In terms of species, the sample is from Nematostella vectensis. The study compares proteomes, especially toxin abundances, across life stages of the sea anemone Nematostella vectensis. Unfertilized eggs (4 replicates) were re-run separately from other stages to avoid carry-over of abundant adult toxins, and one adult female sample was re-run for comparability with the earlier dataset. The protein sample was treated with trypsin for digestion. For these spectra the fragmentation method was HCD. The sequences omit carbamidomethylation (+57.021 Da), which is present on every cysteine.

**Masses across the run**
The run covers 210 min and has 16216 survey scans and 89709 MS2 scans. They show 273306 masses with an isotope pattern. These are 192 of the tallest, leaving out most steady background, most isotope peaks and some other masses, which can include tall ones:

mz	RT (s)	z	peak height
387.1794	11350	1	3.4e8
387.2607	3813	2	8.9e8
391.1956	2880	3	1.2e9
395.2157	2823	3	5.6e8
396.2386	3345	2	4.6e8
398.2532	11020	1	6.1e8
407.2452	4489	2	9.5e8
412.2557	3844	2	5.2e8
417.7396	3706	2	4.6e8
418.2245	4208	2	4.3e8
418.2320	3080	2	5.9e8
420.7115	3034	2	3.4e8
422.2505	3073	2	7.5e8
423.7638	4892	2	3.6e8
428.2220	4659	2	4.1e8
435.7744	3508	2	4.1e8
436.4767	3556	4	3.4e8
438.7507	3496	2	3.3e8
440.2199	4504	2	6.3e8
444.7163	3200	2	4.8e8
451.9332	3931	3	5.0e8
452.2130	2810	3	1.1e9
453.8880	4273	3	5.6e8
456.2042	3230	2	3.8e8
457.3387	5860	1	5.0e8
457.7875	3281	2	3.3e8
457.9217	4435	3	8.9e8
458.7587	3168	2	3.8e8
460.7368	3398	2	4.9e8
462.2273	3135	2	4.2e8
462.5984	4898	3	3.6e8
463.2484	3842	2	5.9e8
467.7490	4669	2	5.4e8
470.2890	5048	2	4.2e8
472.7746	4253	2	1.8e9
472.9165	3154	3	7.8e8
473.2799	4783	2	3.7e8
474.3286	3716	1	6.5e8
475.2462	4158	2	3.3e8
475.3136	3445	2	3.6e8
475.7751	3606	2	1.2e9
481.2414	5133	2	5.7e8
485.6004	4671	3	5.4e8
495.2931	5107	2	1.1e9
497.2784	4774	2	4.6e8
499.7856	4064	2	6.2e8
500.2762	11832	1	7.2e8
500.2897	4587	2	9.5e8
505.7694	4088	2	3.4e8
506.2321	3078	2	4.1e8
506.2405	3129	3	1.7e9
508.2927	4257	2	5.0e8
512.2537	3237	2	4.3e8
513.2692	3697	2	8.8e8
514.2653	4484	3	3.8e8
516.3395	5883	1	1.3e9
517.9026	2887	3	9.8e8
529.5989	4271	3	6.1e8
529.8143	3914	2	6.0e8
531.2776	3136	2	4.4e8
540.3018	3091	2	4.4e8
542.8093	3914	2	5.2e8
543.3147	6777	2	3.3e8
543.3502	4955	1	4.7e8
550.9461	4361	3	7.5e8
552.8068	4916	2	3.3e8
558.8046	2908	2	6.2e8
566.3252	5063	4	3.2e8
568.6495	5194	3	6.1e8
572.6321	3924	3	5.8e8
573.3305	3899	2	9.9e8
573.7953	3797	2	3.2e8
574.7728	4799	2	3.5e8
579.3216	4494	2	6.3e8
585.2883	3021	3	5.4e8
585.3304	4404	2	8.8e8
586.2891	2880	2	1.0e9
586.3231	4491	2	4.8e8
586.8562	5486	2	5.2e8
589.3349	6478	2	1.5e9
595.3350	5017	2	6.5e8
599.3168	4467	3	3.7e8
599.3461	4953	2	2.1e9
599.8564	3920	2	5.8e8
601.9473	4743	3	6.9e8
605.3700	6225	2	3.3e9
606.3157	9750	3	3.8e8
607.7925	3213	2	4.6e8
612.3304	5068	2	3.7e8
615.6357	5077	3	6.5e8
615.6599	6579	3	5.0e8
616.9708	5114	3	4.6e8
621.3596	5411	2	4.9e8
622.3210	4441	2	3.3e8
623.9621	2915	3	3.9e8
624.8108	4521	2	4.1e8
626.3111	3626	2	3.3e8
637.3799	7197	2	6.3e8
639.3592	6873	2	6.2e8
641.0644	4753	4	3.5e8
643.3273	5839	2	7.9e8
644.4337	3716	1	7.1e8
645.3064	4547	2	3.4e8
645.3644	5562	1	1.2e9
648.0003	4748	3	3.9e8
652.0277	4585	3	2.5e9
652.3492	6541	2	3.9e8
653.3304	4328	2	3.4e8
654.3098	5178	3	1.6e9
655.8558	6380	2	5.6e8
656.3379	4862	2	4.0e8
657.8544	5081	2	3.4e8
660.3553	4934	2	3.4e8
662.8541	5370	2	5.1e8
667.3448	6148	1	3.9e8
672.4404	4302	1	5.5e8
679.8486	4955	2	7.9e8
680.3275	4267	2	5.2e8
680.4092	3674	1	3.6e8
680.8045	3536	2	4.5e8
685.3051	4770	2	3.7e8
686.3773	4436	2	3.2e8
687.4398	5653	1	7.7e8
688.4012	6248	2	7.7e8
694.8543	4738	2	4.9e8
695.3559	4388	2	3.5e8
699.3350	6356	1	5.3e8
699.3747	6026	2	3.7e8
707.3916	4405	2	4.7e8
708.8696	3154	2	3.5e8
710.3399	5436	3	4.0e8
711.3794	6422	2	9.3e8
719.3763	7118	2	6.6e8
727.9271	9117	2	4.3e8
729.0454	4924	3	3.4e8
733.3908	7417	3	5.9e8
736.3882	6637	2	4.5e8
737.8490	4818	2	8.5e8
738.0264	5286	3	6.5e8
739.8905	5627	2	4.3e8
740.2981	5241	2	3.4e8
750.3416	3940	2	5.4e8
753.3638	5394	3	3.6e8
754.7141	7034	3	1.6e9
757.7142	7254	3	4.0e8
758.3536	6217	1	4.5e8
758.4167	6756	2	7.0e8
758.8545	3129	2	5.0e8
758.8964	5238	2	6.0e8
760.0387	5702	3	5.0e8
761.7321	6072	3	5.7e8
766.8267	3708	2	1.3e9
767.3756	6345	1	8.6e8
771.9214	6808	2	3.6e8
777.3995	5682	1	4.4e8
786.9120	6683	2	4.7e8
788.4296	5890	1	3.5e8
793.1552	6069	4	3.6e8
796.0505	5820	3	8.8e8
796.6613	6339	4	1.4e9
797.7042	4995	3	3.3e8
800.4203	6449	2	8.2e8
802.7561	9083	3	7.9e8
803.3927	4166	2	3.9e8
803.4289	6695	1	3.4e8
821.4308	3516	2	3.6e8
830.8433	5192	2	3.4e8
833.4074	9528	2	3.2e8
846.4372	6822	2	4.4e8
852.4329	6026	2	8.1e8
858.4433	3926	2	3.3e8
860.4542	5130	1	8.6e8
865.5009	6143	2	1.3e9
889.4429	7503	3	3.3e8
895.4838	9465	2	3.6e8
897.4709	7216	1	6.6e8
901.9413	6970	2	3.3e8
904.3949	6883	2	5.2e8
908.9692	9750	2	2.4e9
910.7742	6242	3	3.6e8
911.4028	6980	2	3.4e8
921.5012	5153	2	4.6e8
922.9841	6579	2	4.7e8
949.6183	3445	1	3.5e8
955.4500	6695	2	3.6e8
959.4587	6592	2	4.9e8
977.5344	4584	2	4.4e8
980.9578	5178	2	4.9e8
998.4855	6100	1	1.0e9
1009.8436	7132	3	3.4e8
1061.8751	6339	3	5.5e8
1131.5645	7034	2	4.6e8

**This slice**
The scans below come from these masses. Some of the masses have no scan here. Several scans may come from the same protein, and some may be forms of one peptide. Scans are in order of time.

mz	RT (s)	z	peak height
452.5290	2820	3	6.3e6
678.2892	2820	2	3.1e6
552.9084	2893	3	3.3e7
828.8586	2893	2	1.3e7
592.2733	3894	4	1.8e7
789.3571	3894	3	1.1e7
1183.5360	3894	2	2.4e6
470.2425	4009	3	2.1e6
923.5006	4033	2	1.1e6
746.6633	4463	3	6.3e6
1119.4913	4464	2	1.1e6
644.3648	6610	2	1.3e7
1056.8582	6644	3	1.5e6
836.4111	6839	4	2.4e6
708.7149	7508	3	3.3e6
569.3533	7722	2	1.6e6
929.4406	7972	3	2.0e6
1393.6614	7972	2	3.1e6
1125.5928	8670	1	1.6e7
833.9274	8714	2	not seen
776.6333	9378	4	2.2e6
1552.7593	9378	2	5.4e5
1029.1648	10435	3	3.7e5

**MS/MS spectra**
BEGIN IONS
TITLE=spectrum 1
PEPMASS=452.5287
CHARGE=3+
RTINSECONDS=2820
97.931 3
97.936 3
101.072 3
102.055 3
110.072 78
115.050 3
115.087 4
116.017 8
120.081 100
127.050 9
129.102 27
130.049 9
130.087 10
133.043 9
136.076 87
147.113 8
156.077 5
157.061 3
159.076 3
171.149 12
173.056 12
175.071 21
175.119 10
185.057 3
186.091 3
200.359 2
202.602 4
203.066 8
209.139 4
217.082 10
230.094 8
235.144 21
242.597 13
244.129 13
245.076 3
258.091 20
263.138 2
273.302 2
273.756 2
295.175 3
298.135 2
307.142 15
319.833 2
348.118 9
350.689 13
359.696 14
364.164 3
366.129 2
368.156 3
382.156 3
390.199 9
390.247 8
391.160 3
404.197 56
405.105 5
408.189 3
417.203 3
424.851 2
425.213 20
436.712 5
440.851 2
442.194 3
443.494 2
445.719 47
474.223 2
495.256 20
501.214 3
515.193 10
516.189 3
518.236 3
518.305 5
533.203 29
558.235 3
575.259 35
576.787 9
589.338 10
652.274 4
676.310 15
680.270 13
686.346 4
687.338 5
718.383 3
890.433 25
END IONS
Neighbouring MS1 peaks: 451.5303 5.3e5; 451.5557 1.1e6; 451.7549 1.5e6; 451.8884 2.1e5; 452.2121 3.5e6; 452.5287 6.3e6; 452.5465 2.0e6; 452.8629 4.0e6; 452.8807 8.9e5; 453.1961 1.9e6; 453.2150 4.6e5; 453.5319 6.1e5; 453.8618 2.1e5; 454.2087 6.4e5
Match: KDECFTGNPCK
Posterior probability: 99%
Source protein: EGF-like domain-containing protein (NEMVEDRAFT_v1g232062, A7RNR1)
Identified fragments:
- y1 +K, 147.113
- y2 +C, 307.142
- y3 +P, 404.197
- y3++, 202.602
- y4 +N, 518.236
- y5 +G, 575.259
- y6 +T, 676.310
- b2 +KD, 244.129
- b4 +EC, 533.203
- b5 +F, 680.270
- b6++ +T, 391.160
- y1-H2O, 129.102
- y1-NH3, 130.087
- y4-NH3, 501.214
- y5-NH3, 558.235
- b4-H2O, 515.193
- b6-H2O++, 382.156
- a5, 652.274
- int DEC, 405.105
- imm E, 102.055
- imm F, 120.081
- imm C(cam), 133.043

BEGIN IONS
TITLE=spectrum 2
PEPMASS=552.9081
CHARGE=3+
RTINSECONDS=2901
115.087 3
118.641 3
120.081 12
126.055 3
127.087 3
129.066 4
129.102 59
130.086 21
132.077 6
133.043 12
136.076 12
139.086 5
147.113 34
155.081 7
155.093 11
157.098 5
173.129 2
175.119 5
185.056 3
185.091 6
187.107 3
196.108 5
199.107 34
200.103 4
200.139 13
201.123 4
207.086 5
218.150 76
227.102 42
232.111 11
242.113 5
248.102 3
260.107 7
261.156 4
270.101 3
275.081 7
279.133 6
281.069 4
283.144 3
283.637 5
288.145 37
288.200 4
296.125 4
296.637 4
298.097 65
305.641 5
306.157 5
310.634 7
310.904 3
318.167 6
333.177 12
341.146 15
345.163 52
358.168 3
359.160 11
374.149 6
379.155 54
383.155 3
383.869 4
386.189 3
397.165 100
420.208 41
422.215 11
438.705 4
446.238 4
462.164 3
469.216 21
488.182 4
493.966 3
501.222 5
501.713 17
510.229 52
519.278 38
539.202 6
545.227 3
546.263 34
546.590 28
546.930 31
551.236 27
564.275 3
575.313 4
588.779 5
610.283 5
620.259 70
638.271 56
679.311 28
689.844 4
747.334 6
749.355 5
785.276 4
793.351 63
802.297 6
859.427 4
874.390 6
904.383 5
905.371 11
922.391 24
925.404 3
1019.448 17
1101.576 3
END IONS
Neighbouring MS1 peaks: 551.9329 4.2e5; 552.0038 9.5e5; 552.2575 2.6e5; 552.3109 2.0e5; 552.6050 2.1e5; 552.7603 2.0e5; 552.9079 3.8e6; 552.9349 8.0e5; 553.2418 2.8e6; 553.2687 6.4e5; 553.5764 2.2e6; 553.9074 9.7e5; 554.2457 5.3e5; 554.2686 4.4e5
Match: HCVPGSPENCVSDAK
Posterior probability: 99%
Source protein: EGF-like domain-containing protein (NEMVEDRAFT_v1g232062, A7RNR1)
Identified fragments:
- y1 +K, 147.113
- y2 +A, 218.150
- y3 +D, 333.177
- y4 +S, 420.208
- y5 +V, 519.278
- y6 +C, 679.311
- y7 +N, 793.351
- y8 +E, 922.391
- y9 +P, 1019.448
- y9++, 510.229
- b2 +HC, 298.097
- b3 +V, 397.165
- b5 +PG, 551.236
- b6 +S, 638.271
- y1-H2O, 129.102
- y1-NH3, 130.086
- y2-H2O, 200.139
- y2-NH3, 201.123
- y8-H2O, 904.383
- y8-NH3, 905.371
- y9-H2O++, 501.222
- y9-NH3++, 501.713
- y10-NH3++, 545.227
- b3-H2O, 379.155
- b6-H2O, 620.259
- b6-H2O++, 310.634
- b7-H2O++, 359.160
- a2, 270.101
- int PG-CO, 127.087
- int PG, 155.081
- int SP-CO, 157.098
- int SP, 185.091
- int VS, 187.107
- int PE-CO, 199.107
- int PE, 227.102
- int CV-CO, 232.111
- int PGS, 242.113
- int CV, 260.107
- int NC, 275.081
- int PEN, 341.146
- int NCV, 374.149
- int CVSD, 462.164
- imm C(cam), 133.043

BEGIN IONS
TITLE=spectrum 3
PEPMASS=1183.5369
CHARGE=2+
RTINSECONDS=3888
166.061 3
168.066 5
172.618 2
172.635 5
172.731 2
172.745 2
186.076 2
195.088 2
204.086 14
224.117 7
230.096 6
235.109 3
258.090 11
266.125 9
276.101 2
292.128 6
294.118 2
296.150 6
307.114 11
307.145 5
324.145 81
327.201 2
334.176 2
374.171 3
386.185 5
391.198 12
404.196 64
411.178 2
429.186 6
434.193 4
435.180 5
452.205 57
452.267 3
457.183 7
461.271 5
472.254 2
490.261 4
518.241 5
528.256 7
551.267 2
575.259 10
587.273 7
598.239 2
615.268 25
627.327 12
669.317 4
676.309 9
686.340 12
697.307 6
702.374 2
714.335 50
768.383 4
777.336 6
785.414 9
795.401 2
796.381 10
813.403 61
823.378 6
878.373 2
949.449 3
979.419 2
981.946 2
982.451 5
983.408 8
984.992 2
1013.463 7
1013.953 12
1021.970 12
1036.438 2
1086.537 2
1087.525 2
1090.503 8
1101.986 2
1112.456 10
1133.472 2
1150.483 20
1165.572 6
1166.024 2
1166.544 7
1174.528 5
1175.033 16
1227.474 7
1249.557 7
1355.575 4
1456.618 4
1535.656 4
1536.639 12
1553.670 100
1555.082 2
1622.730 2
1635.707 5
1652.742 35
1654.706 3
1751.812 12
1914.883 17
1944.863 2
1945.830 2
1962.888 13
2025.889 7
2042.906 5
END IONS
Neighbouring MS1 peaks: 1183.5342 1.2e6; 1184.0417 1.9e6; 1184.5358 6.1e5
Compared with scan 1, the neutral mass is about 1010.49 Da heavier. Shared peaks include that scan's y2, y3, y4, y5 and y6.
Match: WHQYVVPTKDECFTGNPCK
Posterior probability: 99%
Source protein: EGF-like domain-containing protein (NEMVEDRAFT_v1g232062, A7RNR1)
Identified fragments:
- y2 +CK, 307.145
- y3 +P, 404.196
- y4 +N, 518.241
- y5 +G, 575.259
- y6 +T, 676.309
- y7 +F, 823.378
- y8 +C, 983.408
- y9 +E, 1112.456
- y10 +D, 1227.474
- y11 +K, 1355.575
- y12 +T, 1456.618
- y13 +P, 1553.670
- y13++, 777.336
- y14 +V, 1652.742
- y15 +V, 1751.812
- y16 +Y, 1914.883
- y17++ +Q, 1021.970
- y18++ +H, 1090.503
- b2 +WH, 324.145
- b3 +Q, 452.205
- b4 +Y, 615.268
- b5 +V, 714.335
- b6 +V, 813.403
- b16, 1962.888
- b16++, 981.946
- y3-H2O, 386.185
- y13-H2O, 1535.656
- y13-NH3, 1536.639
- y14-NH3, 1635.707
- y17-NH3, 2025.889
- y17-NH3++, 1013.463
- b3-H2O, 434.193
- b3-NH3, 435.180
- b4-NH3, 598.239
- b5-NH3, 697.307
- b6-H2O, 795.401
- b6-NH3, 796.381
- b16-H2O, 1944.863
- b18-NH3++, 1101.986
- a2, 296.150
- a4, 587.273
- a5, 686.340
- a6, 785.414
- p-H2O++, 1174.528
- p-NH3++, 1175.033
- int PC-CO, 230.096
- int PC, 258.090
- int HQ, 266.125
- int QY, 292.128
- int PTK, 327.201
- int QYV, 391.198
- int HQY, 429.186
- int HQYV, 528.256

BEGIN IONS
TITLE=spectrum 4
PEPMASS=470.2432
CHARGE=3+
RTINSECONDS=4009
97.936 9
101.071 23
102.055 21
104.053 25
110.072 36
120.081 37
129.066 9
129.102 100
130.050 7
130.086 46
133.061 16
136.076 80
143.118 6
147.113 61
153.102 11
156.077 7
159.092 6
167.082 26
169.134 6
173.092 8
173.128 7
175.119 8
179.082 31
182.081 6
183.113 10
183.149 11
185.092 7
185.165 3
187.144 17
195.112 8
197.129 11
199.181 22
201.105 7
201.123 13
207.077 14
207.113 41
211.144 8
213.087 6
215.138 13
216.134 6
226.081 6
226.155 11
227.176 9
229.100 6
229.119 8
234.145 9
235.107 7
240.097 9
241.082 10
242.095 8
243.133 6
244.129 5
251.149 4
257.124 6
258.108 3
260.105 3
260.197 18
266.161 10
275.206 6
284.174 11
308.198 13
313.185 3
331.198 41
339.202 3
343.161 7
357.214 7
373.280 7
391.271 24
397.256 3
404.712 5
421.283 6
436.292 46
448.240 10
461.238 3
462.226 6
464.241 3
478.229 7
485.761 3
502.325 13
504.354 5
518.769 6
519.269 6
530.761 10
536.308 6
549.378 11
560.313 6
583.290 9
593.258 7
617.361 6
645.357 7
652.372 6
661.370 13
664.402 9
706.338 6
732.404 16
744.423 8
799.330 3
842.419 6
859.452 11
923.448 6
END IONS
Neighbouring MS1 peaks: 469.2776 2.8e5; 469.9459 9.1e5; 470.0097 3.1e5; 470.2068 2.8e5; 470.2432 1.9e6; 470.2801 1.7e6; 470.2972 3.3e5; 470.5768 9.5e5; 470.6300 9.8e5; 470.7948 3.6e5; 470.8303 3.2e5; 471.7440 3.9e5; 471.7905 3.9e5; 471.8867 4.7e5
Match: QMLLDYAKDPSK
Posterior probability: 99%
Source protein: Enoyl-CoA hydratase (NEMVEDRAFT_v1g195800, A7T5A3)
Identified fragments:
- y1 +K, 147.113
- y2 +S, 234.145
- y3 +P, 331.198
- y6 +AKD, 645.357
- y7++ +Y, 404.712
- y8 +D, 923.448
- y8++, 462.226
- y9++ +L, 518.769
- b2 +QM, 260.105
- y1-H2O, 129.102
- y1-NH3, 130.086
- y2-H2O, 216.134
- y3-H2O, 313.185
- b2-H2O, 242.095
- b5-H2O, 583.290
- b9-H2O++, 530.761
- a1, 101.071
- p-H2O+++, 464.241
- int DYAK, 478.229
- imm M, 104.053
- imm Y, 136.076
- y9++ M+1, 519.269

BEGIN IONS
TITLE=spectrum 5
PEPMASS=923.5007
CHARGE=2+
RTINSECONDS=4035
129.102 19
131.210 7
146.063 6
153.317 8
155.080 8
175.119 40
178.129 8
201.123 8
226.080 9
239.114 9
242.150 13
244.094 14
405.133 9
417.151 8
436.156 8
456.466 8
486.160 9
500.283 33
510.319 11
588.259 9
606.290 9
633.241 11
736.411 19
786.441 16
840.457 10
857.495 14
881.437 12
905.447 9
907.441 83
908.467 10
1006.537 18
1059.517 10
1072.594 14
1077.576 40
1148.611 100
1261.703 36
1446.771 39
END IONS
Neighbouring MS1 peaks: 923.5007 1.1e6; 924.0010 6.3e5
Match: SAIQGQIAAVGNPEHVVR
Posterior probability: 90%
Source protein: T-complex protein 11-like protein 1 (NEMVEDRAFT_v1g241427, A7RXT1)
Identified fragments:
- y1 +R, 175.119
- y4 +HVV, 510.319
- y6 +PE, 736.411
- y9 +VGN, 1006.537
- y10 +A, 1077.576
- y11 +A, 1148.611
- y12 +I, 1261.703
- y14 +GQ, 1446.771
- b9, 840.457
- int IQ, 242.150

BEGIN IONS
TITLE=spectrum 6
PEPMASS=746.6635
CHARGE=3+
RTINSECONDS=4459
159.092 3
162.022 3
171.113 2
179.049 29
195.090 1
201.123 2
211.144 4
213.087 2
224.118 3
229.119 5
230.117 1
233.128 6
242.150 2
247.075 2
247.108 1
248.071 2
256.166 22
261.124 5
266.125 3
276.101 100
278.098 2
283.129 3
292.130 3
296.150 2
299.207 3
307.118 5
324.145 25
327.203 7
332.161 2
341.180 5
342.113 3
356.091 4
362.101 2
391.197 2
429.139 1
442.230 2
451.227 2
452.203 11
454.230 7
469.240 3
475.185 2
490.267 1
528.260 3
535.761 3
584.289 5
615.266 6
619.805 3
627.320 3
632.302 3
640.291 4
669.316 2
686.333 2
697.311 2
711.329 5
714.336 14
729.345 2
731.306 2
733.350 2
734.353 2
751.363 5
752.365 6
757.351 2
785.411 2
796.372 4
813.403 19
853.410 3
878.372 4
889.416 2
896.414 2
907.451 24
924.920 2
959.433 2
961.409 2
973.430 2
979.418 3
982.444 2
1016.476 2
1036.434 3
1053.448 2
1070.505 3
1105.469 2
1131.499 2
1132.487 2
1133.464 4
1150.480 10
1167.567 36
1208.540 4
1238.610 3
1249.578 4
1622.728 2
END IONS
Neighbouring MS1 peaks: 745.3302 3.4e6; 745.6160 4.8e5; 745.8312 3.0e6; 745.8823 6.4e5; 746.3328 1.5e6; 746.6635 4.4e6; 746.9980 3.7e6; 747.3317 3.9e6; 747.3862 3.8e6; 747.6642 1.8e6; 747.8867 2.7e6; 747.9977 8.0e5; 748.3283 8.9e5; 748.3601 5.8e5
Against scan 3, the neutral mass is about 128.09 Da lighter. The peaks in common include that scan's b2, b3, b4, b5 and b6. Moved by the same mass: that scan's y2 to 179.049 (y1 here), y3 to 276.101 (y2 here).
Match: WHQYVVPTKDECFTGNPC
Posterior probability: 99%
Source protein: EGF-like domain-containing protein (NEMVEDRAFT_v1g232062, A7RNR1)
Identified fragments:
- y1 +C, 179.049
- y2 +P, 276.101
- b2 +WH, 324.145
- b3 +Q, 452.203
- b4 +Y, 615.266
- b5 +V, 714.336
- b6 +V, 813.403
- b14++, 896.414
- b15++ +G, 924.920
- b5-NH3, 697.311
- b6-NH3, 796.372
- b16-NH3++, 973.430
- a2, 296.150
- a6, 785.411
- int HQ, 266.125
- int QY, 292.130
- int PTK, 327.203
- int QYV, 391.197
- int PTKD, 442.230
- int QYVV, 490.267
- int HQYV, 528.260
- int PTKDEC, 731.306
- imm W, 159.092

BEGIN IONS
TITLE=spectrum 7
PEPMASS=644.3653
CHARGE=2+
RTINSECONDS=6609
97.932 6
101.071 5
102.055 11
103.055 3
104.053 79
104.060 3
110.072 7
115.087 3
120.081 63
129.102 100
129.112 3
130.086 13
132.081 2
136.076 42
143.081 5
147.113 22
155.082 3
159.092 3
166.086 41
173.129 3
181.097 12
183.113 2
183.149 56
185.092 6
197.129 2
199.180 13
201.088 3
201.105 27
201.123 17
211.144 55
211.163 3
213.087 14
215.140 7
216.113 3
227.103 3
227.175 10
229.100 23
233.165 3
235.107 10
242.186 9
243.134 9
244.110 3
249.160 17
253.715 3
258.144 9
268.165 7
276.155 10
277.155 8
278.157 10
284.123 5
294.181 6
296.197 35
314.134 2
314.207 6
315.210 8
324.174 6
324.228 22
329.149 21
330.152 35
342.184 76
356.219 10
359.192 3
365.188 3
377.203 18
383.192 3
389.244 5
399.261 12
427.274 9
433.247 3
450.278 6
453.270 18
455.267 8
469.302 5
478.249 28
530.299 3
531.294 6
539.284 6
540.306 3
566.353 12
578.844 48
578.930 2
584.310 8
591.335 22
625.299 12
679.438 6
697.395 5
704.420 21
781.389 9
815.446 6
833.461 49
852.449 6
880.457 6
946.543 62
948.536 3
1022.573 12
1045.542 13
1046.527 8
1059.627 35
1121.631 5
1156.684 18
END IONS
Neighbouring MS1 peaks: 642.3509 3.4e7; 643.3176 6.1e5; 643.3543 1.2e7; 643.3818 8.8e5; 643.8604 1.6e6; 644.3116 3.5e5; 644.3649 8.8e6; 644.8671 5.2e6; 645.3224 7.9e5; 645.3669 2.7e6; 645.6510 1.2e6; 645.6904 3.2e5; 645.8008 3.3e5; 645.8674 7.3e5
Match: MPLLEIITTEK
Posterior probability: 99%
Source protein: Enoyl-CoA hydratase (NEMVEDRAFT_v1g195800, A7T5A3)
Identified fragments:
- y1 +K, 147.113
- y2 +E, 276.155
- y3 +T, 377.203
- y4 +T, 478.249
- y5 +I, 591.335
- y6 +I, 704.420
- y7 +E, 833.461
- y8 +L, 946.543
- y9 +L, 1059.627
- y10 +P, 1156.684
- y10++, 578.844
- b2 +MP, 229.100
- b3 +L, 342.184
- b4 +L, 455.267
- b5 +E, 584.310
- b6 +I, 697.395
- y1-H2O, 129.102
- y1-NH3, 130.086
- y2-H2O, 258.144
- y3-H2O, 359.192
- y7-H2O, 815.446
- b3-H2O, 324.174
- a2, 201.105
- a4, 427.274
- int PLL, 324.228
- int LLE, 356.219
- int PLLE, 453.270
- int LLEI, 469.302
- int PLLEI, 566.353
- int PLLEII, 679.438
- imm E, 102.055
- imm M, 104.053

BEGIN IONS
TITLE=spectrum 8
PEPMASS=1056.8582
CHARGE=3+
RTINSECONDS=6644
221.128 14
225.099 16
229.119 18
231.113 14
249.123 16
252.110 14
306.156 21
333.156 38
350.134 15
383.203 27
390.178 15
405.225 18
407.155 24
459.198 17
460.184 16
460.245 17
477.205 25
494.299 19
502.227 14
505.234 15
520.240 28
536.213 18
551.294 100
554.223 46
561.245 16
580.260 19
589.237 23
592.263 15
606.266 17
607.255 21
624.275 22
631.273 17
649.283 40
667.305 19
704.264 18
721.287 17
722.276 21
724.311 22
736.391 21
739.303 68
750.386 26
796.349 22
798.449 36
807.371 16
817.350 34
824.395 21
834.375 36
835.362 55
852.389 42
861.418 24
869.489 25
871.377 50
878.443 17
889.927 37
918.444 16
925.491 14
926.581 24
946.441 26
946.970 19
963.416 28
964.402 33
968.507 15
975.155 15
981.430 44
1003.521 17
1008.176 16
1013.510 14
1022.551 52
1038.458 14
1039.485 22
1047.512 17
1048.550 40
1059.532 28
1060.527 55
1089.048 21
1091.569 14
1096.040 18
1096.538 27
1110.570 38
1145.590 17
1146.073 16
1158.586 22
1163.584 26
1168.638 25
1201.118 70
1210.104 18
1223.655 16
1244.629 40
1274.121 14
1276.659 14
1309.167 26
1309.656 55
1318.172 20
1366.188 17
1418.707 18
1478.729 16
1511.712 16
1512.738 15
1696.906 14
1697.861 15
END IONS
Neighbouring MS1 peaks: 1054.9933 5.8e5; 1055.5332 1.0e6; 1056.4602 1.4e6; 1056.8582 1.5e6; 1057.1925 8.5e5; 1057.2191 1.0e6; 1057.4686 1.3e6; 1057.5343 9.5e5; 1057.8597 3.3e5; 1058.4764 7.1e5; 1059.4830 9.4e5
Match: LVSHNASVYRPFYEDILDGLQAQPAHVQ selected as M+1
Posterior probability: 55%
Other possibilities: LVSHN[+0.9840]ASVYRPFYEDILDGLQAQPAHVQ - 35%
Either deamidation, or the instrument picked a heavier isotope.
Source protein: T-complex protein 11-like protein 1 (NEMVEDRAFT_v1g241427, A7RXT1)
Identified fragments, assuming the first:
- y3 +HVQ, 383.203
- y7, 750.386
- y8 +Q, 878.443
- y10 +GL, 1048.550
- y11 +D, 1163.584
- y12 +L, 1276.659
- y24++, 1366.188
- b5, 551.294
- b15++, 889.927
- b18++ +ILD, 1060.527
- b19++ +G, 1089.048
- b20++ +L, 1145.590
- b23++ +QAQ, 1309.167
- y2-NH3, 229.119
- y8-NH3, 861.418
- b10-NH3, 1110.570
- b21-NH3++, 1201.118
- int PAH, 306.156
- int PAHV, 405.225

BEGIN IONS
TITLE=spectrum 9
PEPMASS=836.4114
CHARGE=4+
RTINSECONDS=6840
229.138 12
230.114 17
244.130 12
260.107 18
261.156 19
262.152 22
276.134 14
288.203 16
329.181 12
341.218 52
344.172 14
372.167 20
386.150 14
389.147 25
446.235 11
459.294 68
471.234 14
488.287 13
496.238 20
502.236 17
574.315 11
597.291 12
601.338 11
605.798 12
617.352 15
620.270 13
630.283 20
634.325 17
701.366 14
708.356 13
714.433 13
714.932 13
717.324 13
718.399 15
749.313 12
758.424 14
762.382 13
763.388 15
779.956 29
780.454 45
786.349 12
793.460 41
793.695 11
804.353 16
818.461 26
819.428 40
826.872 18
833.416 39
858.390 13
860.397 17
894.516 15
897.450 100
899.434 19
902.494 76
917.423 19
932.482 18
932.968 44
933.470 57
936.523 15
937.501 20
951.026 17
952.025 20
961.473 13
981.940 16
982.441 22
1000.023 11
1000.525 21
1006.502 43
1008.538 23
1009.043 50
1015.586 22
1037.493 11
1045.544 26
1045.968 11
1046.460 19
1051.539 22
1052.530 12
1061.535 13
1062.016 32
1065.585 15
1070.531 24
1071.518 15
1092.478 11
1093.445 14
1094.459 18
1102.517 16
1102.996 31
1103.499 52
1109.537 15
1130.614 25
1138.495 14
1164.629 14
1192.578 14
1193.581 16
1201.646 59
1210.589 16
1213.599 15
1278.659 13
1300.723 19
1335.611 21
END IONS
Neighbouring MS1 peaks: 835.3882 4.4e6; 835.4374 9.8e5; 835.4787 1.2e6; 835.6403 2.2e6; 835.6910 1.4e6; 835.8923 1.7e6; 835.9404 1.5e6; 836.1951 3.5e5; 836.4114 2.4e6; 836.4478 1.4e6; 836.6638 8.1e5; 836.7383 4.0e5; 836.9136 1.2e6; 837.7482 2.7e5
Match: MQELQSSIGEVQFAPCQMLLDYAKDPSKK selected as M+1
Posterior probability: 99%
Source protein: Enoyl-CoA hydratase (NEMVEDRAFT_v1g195800, A7T5A3)
Identified fragments:
- y4, 459.294
- y5 +D, 574.315
- y8 +YAK, 936.523
- y9 +D, 1051.539
- y10 +L, 1164.629
- y15++, 897.450
- y16++ +A, 932.968
- y17++ +F, 1006.502
- y18++ +Q, 1070.531
- b2 +MQ, 260.107
- b3 +E, 389.147
- b4 +L, 502.236
- b5 +Q, 630.283
- b6 +S, 717.324
- b7 +S, 804.353
- b8 +I, 917.423
- b10 +GE, 1103.499
- y18-H2O++, 1061.535
- y18-NH3++, 1062.016
- b7-H2O, 786.349
- b8-H2O, 899.434
- int LQS, 329.181
- int PCQ, 386.150
- y16++ M+1, 933.470

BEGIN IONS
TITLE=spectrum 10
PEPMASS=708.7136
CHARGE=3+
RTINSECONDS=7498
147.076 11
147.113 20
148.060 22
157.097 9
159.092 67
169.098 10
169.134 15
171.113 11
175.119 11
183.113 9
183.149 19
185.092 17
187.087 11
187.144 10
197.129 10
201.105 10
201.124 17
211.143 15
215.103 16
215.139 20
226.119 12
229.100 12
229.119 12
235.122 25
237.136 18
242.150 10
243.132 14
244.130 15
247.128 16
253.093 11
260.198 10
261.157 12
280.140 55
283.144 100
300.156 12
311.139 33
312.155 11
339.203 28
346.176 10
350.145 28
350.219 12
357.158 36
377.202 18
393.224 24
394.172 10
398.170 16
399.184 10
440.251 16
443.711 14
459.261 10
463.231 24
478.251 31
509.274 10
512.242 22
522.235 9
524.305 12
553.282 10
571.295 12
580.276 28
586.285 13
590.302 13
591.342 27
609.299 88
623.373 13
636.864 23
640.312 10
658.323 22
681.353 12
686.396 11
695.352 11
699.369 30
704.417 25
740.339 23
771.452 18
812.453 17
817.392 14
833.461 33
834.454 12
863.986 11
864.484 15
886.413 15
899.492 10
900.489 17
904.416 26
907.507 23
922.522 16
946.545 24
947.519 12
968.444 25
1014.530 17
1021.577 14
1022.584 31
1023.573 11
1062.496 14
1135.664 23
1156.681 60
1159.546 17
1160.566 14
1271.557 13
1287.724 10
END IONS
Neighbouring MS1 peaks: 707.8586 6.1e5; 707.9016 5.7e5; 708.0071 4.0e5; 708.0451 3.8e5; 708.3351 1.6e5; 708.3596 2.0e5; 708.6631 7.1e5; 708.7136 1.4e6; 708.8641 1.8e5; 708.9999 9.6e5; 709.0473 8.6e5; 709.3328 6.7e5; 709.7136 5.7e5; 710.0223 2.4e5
Relative to scan 7, the neutral mass is about 836.40 Da heavier. The peaks in common include scan 7's y1, y3, y4, y6, y7, y8 and y10.
Match: YFSPVDKMPLLEIITTEK
Posterior probability: 99%
Source protein: Enoyl-CoA hydratase (NEMVEDRAFT_v1g195800, A7T5A3)
Identified fragments:
- y1 +K, 147.113
- y3 +TE, 377.202
- y4 +T, 478.251
- y6 +II, 704.417
- y7 +E, 833.461
- y8 +L, 946.545
- y10 +PL, 1156.681
- y11 +M, 1287.724
- y15++, 863.986
- y16++ +S, 907.507
- b2 +YF, 311.139
- b3 +S, 398.170
- b8, 968.444
- a2, 283.144
- int PVD, 312.155
- int SPVD, 399.184
- int PVDK, 440.251
- int PVDKM, 571.295
- y15++ M+1, 864.484

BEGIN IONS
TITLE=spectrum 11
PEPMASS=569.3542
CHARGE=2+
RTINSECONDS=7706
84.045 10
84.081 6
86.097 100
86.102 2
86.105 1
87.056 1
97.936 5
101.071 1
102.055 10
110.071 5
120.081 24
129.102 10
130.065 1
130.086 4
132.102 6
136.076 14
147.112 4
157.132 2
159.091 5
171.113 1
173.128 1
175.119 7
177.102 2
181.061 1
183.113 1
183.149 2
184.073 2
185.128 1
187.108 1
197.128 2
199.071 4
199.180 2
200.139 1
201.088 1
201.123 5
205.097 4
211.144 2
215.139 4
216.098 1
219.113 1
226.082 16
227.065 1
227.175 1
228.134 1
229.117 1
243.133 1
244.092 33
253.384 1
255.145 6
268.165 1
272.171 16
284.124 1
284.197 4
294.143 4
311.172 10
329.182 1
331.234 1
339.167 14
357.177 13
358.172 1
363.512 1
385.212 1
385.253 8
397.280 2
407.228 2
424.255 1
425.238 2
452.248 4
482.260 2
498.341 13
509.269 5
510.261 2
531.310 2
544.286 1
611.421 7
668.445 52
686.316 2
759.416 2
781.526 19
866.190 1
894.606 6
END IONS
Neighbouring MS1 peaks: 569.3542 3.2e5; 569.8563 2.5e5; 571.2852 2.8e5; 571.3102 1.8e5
Match: ENLLGLLLPR
Posterior probability: 99%
Source protein: T-complex protein 11-like protein 1 (NEMVEDRAFT_v1g241427, A7RXT1)
Identified fragments:
- y1 +R, 175.119
- y2 +P, 272.171
- y3 +L, 385.253
- y4 +L, 498.341
- y5 +L, 611.421
- y6 +G, 668.445
- y7 +L, 781.526
- y8 +L, 894.606
- b2 +EN, 244.092
- b3 +L, 357.177
- y2-NH3, 255.145
- b2-H2O, 226.082
- b2-NH3, 227.065
- b3-H2O, 339.167
- b4-H2O, 452.248
- b5-H2O, 509.269
- b5-NH3, 510.261
- a1, 102.055
- a2, 216.098
- a3, 329.182
- int LG, 171.113
- int LP-CO, 183.149
- int LL-CO, 199.180
- int NL-CO, 200.139
- int LP, 211.144
- int LL, 227.175
- int NL, 228.134
- int LLG, 284.197
- int LLGL, 397.280
- imm E-H2O, 84.045
- imm L/I, 86.097
- imm N, 87.056

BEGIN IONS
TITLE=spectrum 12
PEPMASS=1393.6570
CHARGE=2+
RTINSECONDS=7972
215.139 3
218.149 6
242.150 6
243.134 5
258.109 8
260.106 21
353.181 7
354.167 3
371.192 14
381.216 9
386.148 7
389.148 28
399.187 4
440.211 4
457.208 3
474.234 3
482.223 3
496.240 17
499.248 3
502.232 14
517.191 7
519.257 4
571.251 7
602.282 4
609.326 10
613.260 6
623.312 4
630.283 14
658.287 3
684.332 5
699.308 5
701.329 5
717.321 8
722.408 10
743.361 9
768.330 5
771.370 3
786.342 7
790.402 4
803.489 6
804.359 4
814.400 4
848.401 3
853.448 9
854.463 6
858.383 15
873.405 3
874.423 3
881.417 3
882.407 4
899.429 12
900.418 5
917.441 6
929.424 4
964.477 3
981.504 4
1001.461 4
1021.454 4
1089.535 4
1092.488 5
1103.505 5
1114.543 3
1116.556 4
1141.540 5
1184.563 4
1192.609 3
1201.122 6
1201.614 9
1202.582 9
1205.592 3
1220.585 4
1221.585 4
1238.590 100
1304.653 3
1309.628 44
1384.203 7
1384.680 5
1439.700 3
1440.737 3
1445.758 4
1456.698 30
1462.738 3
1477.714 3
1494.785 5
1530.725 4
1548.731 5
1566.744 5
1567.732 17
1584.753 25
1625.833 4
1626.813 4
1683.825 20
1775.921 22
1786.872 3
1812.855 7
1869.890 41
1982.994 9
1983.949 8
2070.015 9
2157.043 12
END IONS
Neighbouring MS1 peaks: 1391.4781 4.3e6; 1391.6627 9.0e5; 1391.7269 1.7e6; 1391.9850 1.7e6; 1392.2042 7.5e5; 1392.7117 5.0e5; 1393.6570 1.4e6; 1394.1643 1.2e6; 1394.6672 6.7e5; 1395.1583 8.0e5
Match: MQELQSSIGEVQFAPCQMLLDYAK
Posterior probability: 90%
Source protein: Enoyl-CoA hydratase (NEMVEDRAFT_v1g195800, A7T5A3)
Identified fragments:
- y2 +AK, 218.149
- y3 +Y, 381.216
- y4 +D, 496.240
- y5 +L, 609.326
- y6 +L, 722.408
- y7 +M, 853.448
- y8 +Q, 981.504
- y9 +C, 1141.540
- y10 +P, 1238.590
- y11 +A, 1309.628
- y12 +F, 1456.698
- y13 +Q, 1584.753
- y14 +V, 1683.825
- y15 +E, 1812.855
- y16 +G, 1869.890
- y17 +I, 1982.994
- y18 +S, 2070.015
- y19 +S, 2157.043
- b2 +MQ, 260.106
- b3 +E, 389.148
- b4 +L, 502.232
- b6 +QS, 717.321
- b7 +S, 804.359
- b8 +I, 917.441
- b10 +GE, 1103.505
- b11 +V, 1202.582
- b13 +QF, 1477.714
- b14 +A, 1548.731
- y8-NH3, 964.477
- y10-H2O, 1220.585
- y13-H2O, 1566.744
- y13-NH3, 1567.732
- b5-NH3, 613.260
- b6-H2O, 699.308
- b7-H2O, 786.342
- b8-H2O, 899.429
- b8-NH3, 900.418
- b11-H2O, 1184.563
- b14-H2O, 1530.725
- int EL-CO, 215.139
- int LQ, 242.150
- int EL, 243.134
- int QE, 258.109
- int QEL-H2O, 353.181
- int QEL, 371.192
- int PCQ, 386.148
- int QELQ, 499.248
- int PCQM, 517.191
- int PCQMLL, 743.361
- y10-H2O M+1, 1221.585

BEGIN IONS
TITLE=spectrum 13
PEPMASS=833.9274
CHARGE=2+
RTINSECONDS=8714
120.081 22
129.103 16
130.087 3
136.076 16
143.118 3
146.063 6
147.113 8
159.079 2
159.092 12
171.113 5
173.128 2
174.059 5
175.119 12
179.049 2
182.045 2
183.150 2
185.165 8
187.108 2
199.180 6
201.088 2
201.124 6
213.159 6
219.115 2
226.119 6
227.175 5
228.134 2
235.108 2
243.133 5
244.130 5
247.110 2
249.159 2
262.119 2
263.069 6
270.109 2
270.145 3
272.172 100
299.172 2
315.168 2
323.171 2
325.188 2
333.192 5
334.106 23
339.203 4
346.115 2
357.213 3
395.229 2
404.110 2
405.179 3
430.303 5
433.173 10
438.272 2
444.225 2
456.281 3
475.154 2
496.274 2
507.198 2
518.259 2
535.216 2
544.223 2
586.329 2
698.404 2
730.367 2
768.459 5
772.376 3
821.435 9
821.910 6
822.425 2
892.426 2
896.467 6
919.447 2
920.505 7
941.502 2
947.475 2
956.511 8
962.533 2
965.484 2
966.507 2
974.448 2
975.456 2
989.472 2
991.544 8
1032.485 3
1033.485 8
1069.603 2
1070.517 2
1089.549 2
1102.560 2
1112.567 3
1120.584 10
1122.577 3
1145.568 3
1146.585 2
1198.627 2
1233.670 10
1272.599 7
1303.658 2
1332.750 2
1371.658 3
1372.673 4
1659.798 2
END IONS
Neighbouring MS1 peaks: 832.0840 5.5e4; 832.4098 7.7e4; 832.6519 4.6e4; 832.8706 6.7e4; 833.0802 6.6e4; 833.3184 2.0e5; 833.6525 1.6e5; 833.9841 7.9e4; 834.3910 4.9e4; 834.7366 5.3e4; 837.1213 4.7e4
Match: ADM[+15.9949]VIEAVFEDLGIK selected as M+1
Posterior probability: 99%
Source protein: Enoyl-CoA hydratase (NEMVEDRAFT_v1g195800, A7T5A3)
Identified fragments:
- y1 +K, 147.113
- y4 +LGI, 430.303
- y7 +FED, 821.435
- y8 +V, 920.505
- y9 +A, 991.544
- y9++, 496.274
- y10 +E, 1120.584
- y11 +I, 1233.670
- b3 +ADM[+15.9949], 334.106
- b4 +V, 433.173
- y1-H2O, 129.103
- y1-NH3, 130.087
- b3-CH4SO, 270.109
- a4, 405.179
- imm F, 120.081

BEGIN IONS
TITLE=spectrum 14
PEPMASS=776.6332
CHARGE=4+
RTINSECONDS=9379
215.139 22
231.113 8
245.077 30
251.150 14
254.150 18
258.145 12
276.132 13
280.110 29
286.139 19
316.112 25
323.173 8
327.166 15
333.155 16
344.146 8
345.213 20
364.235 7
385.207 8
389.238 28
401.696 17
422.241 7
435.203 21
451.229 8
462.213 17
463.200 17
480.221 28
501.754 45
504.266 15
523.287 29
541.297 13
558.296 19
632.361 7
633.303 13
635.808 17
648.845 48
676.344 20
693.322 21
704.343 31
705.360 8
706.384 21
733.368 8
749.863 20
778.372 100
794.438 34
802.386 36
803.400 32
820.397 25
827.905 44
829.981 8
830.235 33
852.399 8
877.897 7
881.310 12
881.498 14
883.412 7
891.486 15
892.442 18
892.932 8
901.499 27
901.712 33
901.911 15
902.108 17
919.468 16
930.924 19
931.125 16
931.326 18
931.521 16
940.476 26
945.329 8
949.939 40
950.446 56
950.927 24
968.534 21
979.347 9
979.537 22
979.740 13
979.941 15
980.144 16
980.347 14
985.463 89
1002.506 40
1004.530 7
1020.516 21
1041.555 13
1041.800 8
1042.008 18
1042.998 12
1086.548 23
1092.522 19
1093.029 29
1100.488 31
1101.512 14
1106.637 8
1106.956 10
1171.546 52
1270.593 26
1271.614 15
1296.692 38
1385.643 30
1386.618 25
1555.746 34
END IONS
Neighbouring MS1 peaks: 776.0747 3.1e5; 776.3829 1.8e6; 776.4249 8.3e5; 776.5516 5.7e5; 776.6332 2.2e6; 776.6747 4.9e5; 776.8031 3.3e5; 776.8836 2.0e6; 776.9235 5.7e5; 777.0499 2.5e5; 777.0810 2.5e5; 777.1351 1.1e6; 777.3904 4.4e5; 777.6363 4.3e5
Match: QFGFPVGSVTLADEVGLDVACHVAEDLEK selected as M+1
Posterior probability: 98%
Source protein: Enoyl-CoA hydratase (NEMVEDRAFT_v1g195800, A7T5A3)
Identified fragments:
- y3 +LEK, 389.238
- y4 +D, 504.266
- y5 +E, 633.303
- y6 +A, 704.343
- y7 +V, 803.400
- y8 +H, 940.476
- y9 +C, 1100.488
- y10 +A, 1171.546
- y11 +V, 1270.593
- y11++, 635.808
- y12 +D, 1385.643
- y12++, 693.322
- y13++ +L, 749.863
- y14 +G, 1555.746
- y14++, 778.372
- y15++ +V, 827.905
- y16++ +E, 892.442
- y17++ +D, 949.939
- y18++ +A, 985.463
- y19++ +L, 1042.008
- y20++ +T, 1092.522
- b2 +QF, 276.132
- b3 +G, 333.155
- b4 +F, 480.221
- b6 +PV, 676.344
- b7 +G, 733.368
- b8 +S, 820.397
- b9 +V, 919.468
- b10 +T, 1020.516
- y2-H2O, 258.145
- y16-H2O++, 883.412
- b4-H2O, 462.213
- b4-NH3, 463.200
- b8-H2O, 802.386
- b10-H2O, 1002.506
- int TL, 215.139
- int DE, 245.077
- int PVG, 254.150
- int EVG, 286.139
- int ADE, 316.112
- int DEV, 344.146
- int VGLD, 385.207
- int PVGSVT, 541.297
- y17++ M+1, 950.446
- y20++ M+1, 1093.029

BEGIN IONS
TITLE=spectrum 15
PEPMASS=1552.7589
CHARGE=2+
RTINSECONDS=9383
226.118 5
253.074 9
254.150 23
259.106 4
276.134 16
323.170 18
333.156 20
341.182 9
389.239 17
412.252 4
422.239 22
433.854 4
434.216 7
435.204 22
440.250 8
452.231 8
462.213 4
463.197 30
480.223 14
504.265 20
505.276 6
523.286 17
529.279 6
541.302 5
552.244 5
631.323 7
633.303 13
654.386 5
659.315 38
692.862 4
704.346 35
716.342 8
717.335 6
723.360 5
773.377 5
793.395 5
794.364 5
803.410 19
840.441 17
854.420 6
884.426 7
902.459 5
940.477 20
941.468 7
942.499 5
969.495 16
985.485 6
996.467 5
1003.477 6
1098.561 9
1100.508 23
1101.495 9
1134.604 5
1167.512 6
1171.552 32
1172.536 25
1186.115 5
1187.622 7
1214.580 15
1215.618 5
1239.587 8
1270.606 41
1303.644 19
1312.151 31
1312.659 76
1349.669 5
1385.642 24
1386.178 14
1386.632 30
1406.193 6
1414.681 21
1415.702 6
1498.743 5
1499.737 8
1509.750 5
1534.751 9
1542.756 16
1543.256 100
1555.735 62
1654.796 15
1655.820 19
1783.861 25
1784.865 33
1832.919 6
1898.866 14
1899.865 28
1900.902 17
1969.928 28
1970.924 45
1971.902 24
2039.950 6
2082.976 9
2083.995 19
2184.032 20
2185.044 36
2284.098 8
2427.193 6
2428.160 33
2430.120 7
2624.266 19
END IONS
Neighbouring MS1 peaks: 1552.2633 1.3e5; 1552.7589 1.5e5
Match: QFGFPVGSVTLADEVGLDVACHVAEDLEK selected as M+2
Posterior probability: 99%
Source protein: Enoyl-CoA hydratase (NEMVEDRAFT_v1g195800, A7T5A3)
Identified fragments:
- y3 +LEK, 389.239
- y4 +D, 504.265
- y5 +E, 633.303
- y6 +A, 704.346
- y7 +V, 803.410
- y8 +H, 940.477
- y9 +C, 1100.508
- y10 +A, 1171.552
- y11 +V, 1270.606
- y12 +D, 1385.642
- y13 +L, 1498.743
- y14 +G, 1555.735
- y15 +V, 1654.796
- y16 +E, 1783.861
- y17 +D, 1898.866
- y18 +A, 1969.928
- y19 +L, 2082.976
- y20 +T, 2184.032
- y23 +GSV, 2427.193
- y25++ +PV, 1312.151
- b2 +QF, 276.134
- b3 +G, 333.156
- b4 +F, 480.223
- b18, 1832.919
- y25-NH3++, 1303.644
- b2-NH3, 259.106
- b4-H2O, 462.213
- b4-NH3, 463.197
- b6-NH3, 659.315
- b7-NH3, 716.342
- b10-NH3, 1003.477
- b12-NH3, 1187.622
- a4, 452.231
- p-H2O++, 1542.756
- p-NH3++, 1543.256
- int PVG, 254.150
- int PVGS, 341.182
- int PVGSV, 440.250
- int PVGSVT, 541.302
- y25++ M+1, 1312.659
- y13 M+1, 1499.737
- y16 M+1, 1784.865
- y17 M+1, 1899.865
- y18 M+1, 1970.924
- y19 M+1, 2083.995
- y20 M+1, 2185.044

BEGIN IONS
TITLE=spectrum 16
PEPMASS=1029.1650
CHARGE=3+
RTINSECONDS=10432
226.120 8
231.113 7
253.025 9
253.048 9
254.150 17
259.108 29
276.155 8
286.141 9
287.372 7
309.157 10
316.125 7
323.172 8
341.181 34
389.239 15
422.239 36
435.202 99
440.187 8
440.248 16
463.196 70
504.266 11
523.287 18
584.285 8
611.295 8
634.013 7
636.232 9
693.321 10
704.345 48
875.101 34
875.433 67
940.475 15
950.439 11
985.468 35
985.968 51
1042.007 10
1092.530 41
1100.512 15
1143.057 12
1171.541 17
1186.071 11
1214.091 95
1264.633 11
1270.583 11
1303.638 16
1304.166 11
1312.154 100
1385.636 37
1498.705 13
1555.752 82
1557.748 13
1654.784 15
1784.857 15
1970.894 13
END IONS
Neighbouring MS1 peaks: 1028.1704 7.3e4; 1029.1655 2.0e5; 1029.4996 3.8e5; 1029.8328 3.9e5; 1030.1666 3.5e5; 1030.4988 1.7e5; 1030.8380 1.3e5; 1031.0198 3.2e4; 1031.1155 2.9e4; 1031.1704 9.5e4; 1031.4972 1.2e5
Match: [-17.0265]-QFGFPVGSVTLADEVGLDVACHVAEDLEK
Posterior probability: 99%
Source protein: Enoyl-CoA hydratase (NEMVEDRAFT_v1g195800, A7T5A3)
Identified fragments:
- y2 +EK, 276.155
- y3 +L, 389.239
- y4 +D, 504.266
- y6 +AE, 704.345
- y8 +HV, 940.475
- y9 +C, 1100.512
- y10 +A, 1171.541
- y12 +DV, 1385.636
- y12++, 693.321
- y13 +L, 1498.705
- y14 +G, 1555.752
- y15 +V, 1654.784
- y18++ +ADE, 985.468
- y19++ +L, 1042.007
- y20++ +T, 1092.530
- y23++ +GSV, 1214.091
- y25++ +PV, 1312.154
- b2 +[-17.0265]-QF, 259.108
- b3 +G, 316.125
- b4 +F, 463.196
- y25-NH3++, 1303.638
- a2, 231.113
- a4, 435.202
- int PVG, 254.150
- int EVG, 286.141
- int PVGS, 341.181
- int PVGSV, 440.248
- y18++ M+1, 985.968

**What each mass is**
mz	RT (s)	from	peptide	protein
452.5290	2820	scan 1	KDECFTGNPCK	EGF-like domain-containing protein (A7RNR1)
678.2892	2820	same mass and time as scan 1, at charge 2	KDECFTGNPCK	EGF-like domain-containing protein (A7RNR1)
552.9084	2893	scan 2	HCVPGSPENCVSDAK	EGF-like domain-containing protein (A7RNR1)
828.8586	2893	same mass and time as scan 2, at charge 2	HCVPGSPENCVSDAK	EGF-like domain-containing protein (A7RNR1)
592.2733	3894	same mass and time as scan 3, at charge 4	WHQYVVPTKDECFTGNPCK	EGF-like domain-containing protein (A7RNR1)
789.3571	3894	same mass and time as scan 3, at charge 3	WHQYVVPTKDECFTGNPCK	EGF-like domain-containing protein (A7RNR1)
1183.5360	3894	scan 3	WHQYVVPTKDECFTGNPCK	EGF-like domain-containing protein (A7RNR1)
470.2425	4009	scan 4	QMLLDYAKDPSK	Enoyl-CoA hydratase (A7T5A3)
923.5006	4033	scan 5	SAIQGQIAAVGNPEHVVR	T-complex protein 11-like protein 1 (A7RXT1)
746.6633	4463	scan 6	WHQYVVPTKDECFTGNPC	EGF-like domain-containing protein (A7RNR1)
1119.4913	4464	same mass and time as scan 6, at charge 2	WHQYVVPTKDECFTGNPC	EGF-like domain-containing protein (A7RNR1)
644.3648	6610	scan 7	MPLLEIITTEK	Enoyl-CoA hydratase (A7T5A3)
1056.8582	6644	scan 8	LVSHNASVYRPFYEDILDGLQAQPAHVQ selected as M+1 (uncertain)	T-complex protein 11-like protein 1 (A7RXT1)
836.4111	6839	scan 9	MQELQSSIGEVQFAPCQMLLDYAKDPSKK selected as M+1	Enoyl-CoA hydratase (A7T5A3)
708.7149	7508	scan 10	YFSPVDKMPLLEIITTEK	Enoyl-CoA hydratase (A7T5A3)
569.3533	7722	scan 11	ENLLGLLLPR	T-complex protein 11-like protein 1 (A7RXT1)
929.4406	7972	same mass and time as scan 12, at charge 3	MQELQSSIGEVQFAPCQMLLDYAK	Enoyl-CoA hydratase (A7T5A3)
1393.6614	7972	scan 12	MQELQSSIGEVQFAPCQMLLDYAK	Enoyl-CoA hydratase (A7T5A3)
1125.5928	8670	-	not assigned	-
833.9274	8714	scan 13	ADM[+15.9949]VIEAVFEDLGIK selected as M+1	Enoyl-CoA hydratase (A7T5A3)
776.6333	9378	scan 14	QFGFPVGSVTLADEVGLDVACHVAEDLEK selected as M+1	Enoyl-CoA hydratase (A7T5A3)
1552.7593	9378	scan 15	QFGFPVGSVTLADEVGLDVACHVAEDLEK selected as M+2	Enoyl-CoA hydratase (A7T5A3)
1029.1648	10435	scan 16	[-17.0265]-QFGFPVGSVTLADEVGLDVACHVAEDLEK	Enoyl-CoA hydratase (A7T5A3)

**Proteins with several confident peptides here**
- Scans 1, 2, 3 and 6: 4 peptides of EGF-like domain-containing protein (NEMVEDRAFT_v1g232062, A7RNR1). These scans cover residues 134-167 of its 227 residues.
- Scans 4, 7, 9, 10, 12, 13, 14, 15 and 16: 7 peptides of Enoyl-CoA hydratase (NEMVEDRAFT_v1g195800, A7T5A3). These scans cover residues 85-99, 143-160, 221-249 and 374-402 of its 406 residues.
- Scans 5, 8 and 11: 3 peptides of T-complex protein 11-like protein 1 (NEMVEDRAFT_v1g241427, A7RXT1). These scans cover residues 89-98, 371-388 and 440-467 of its 467 residues.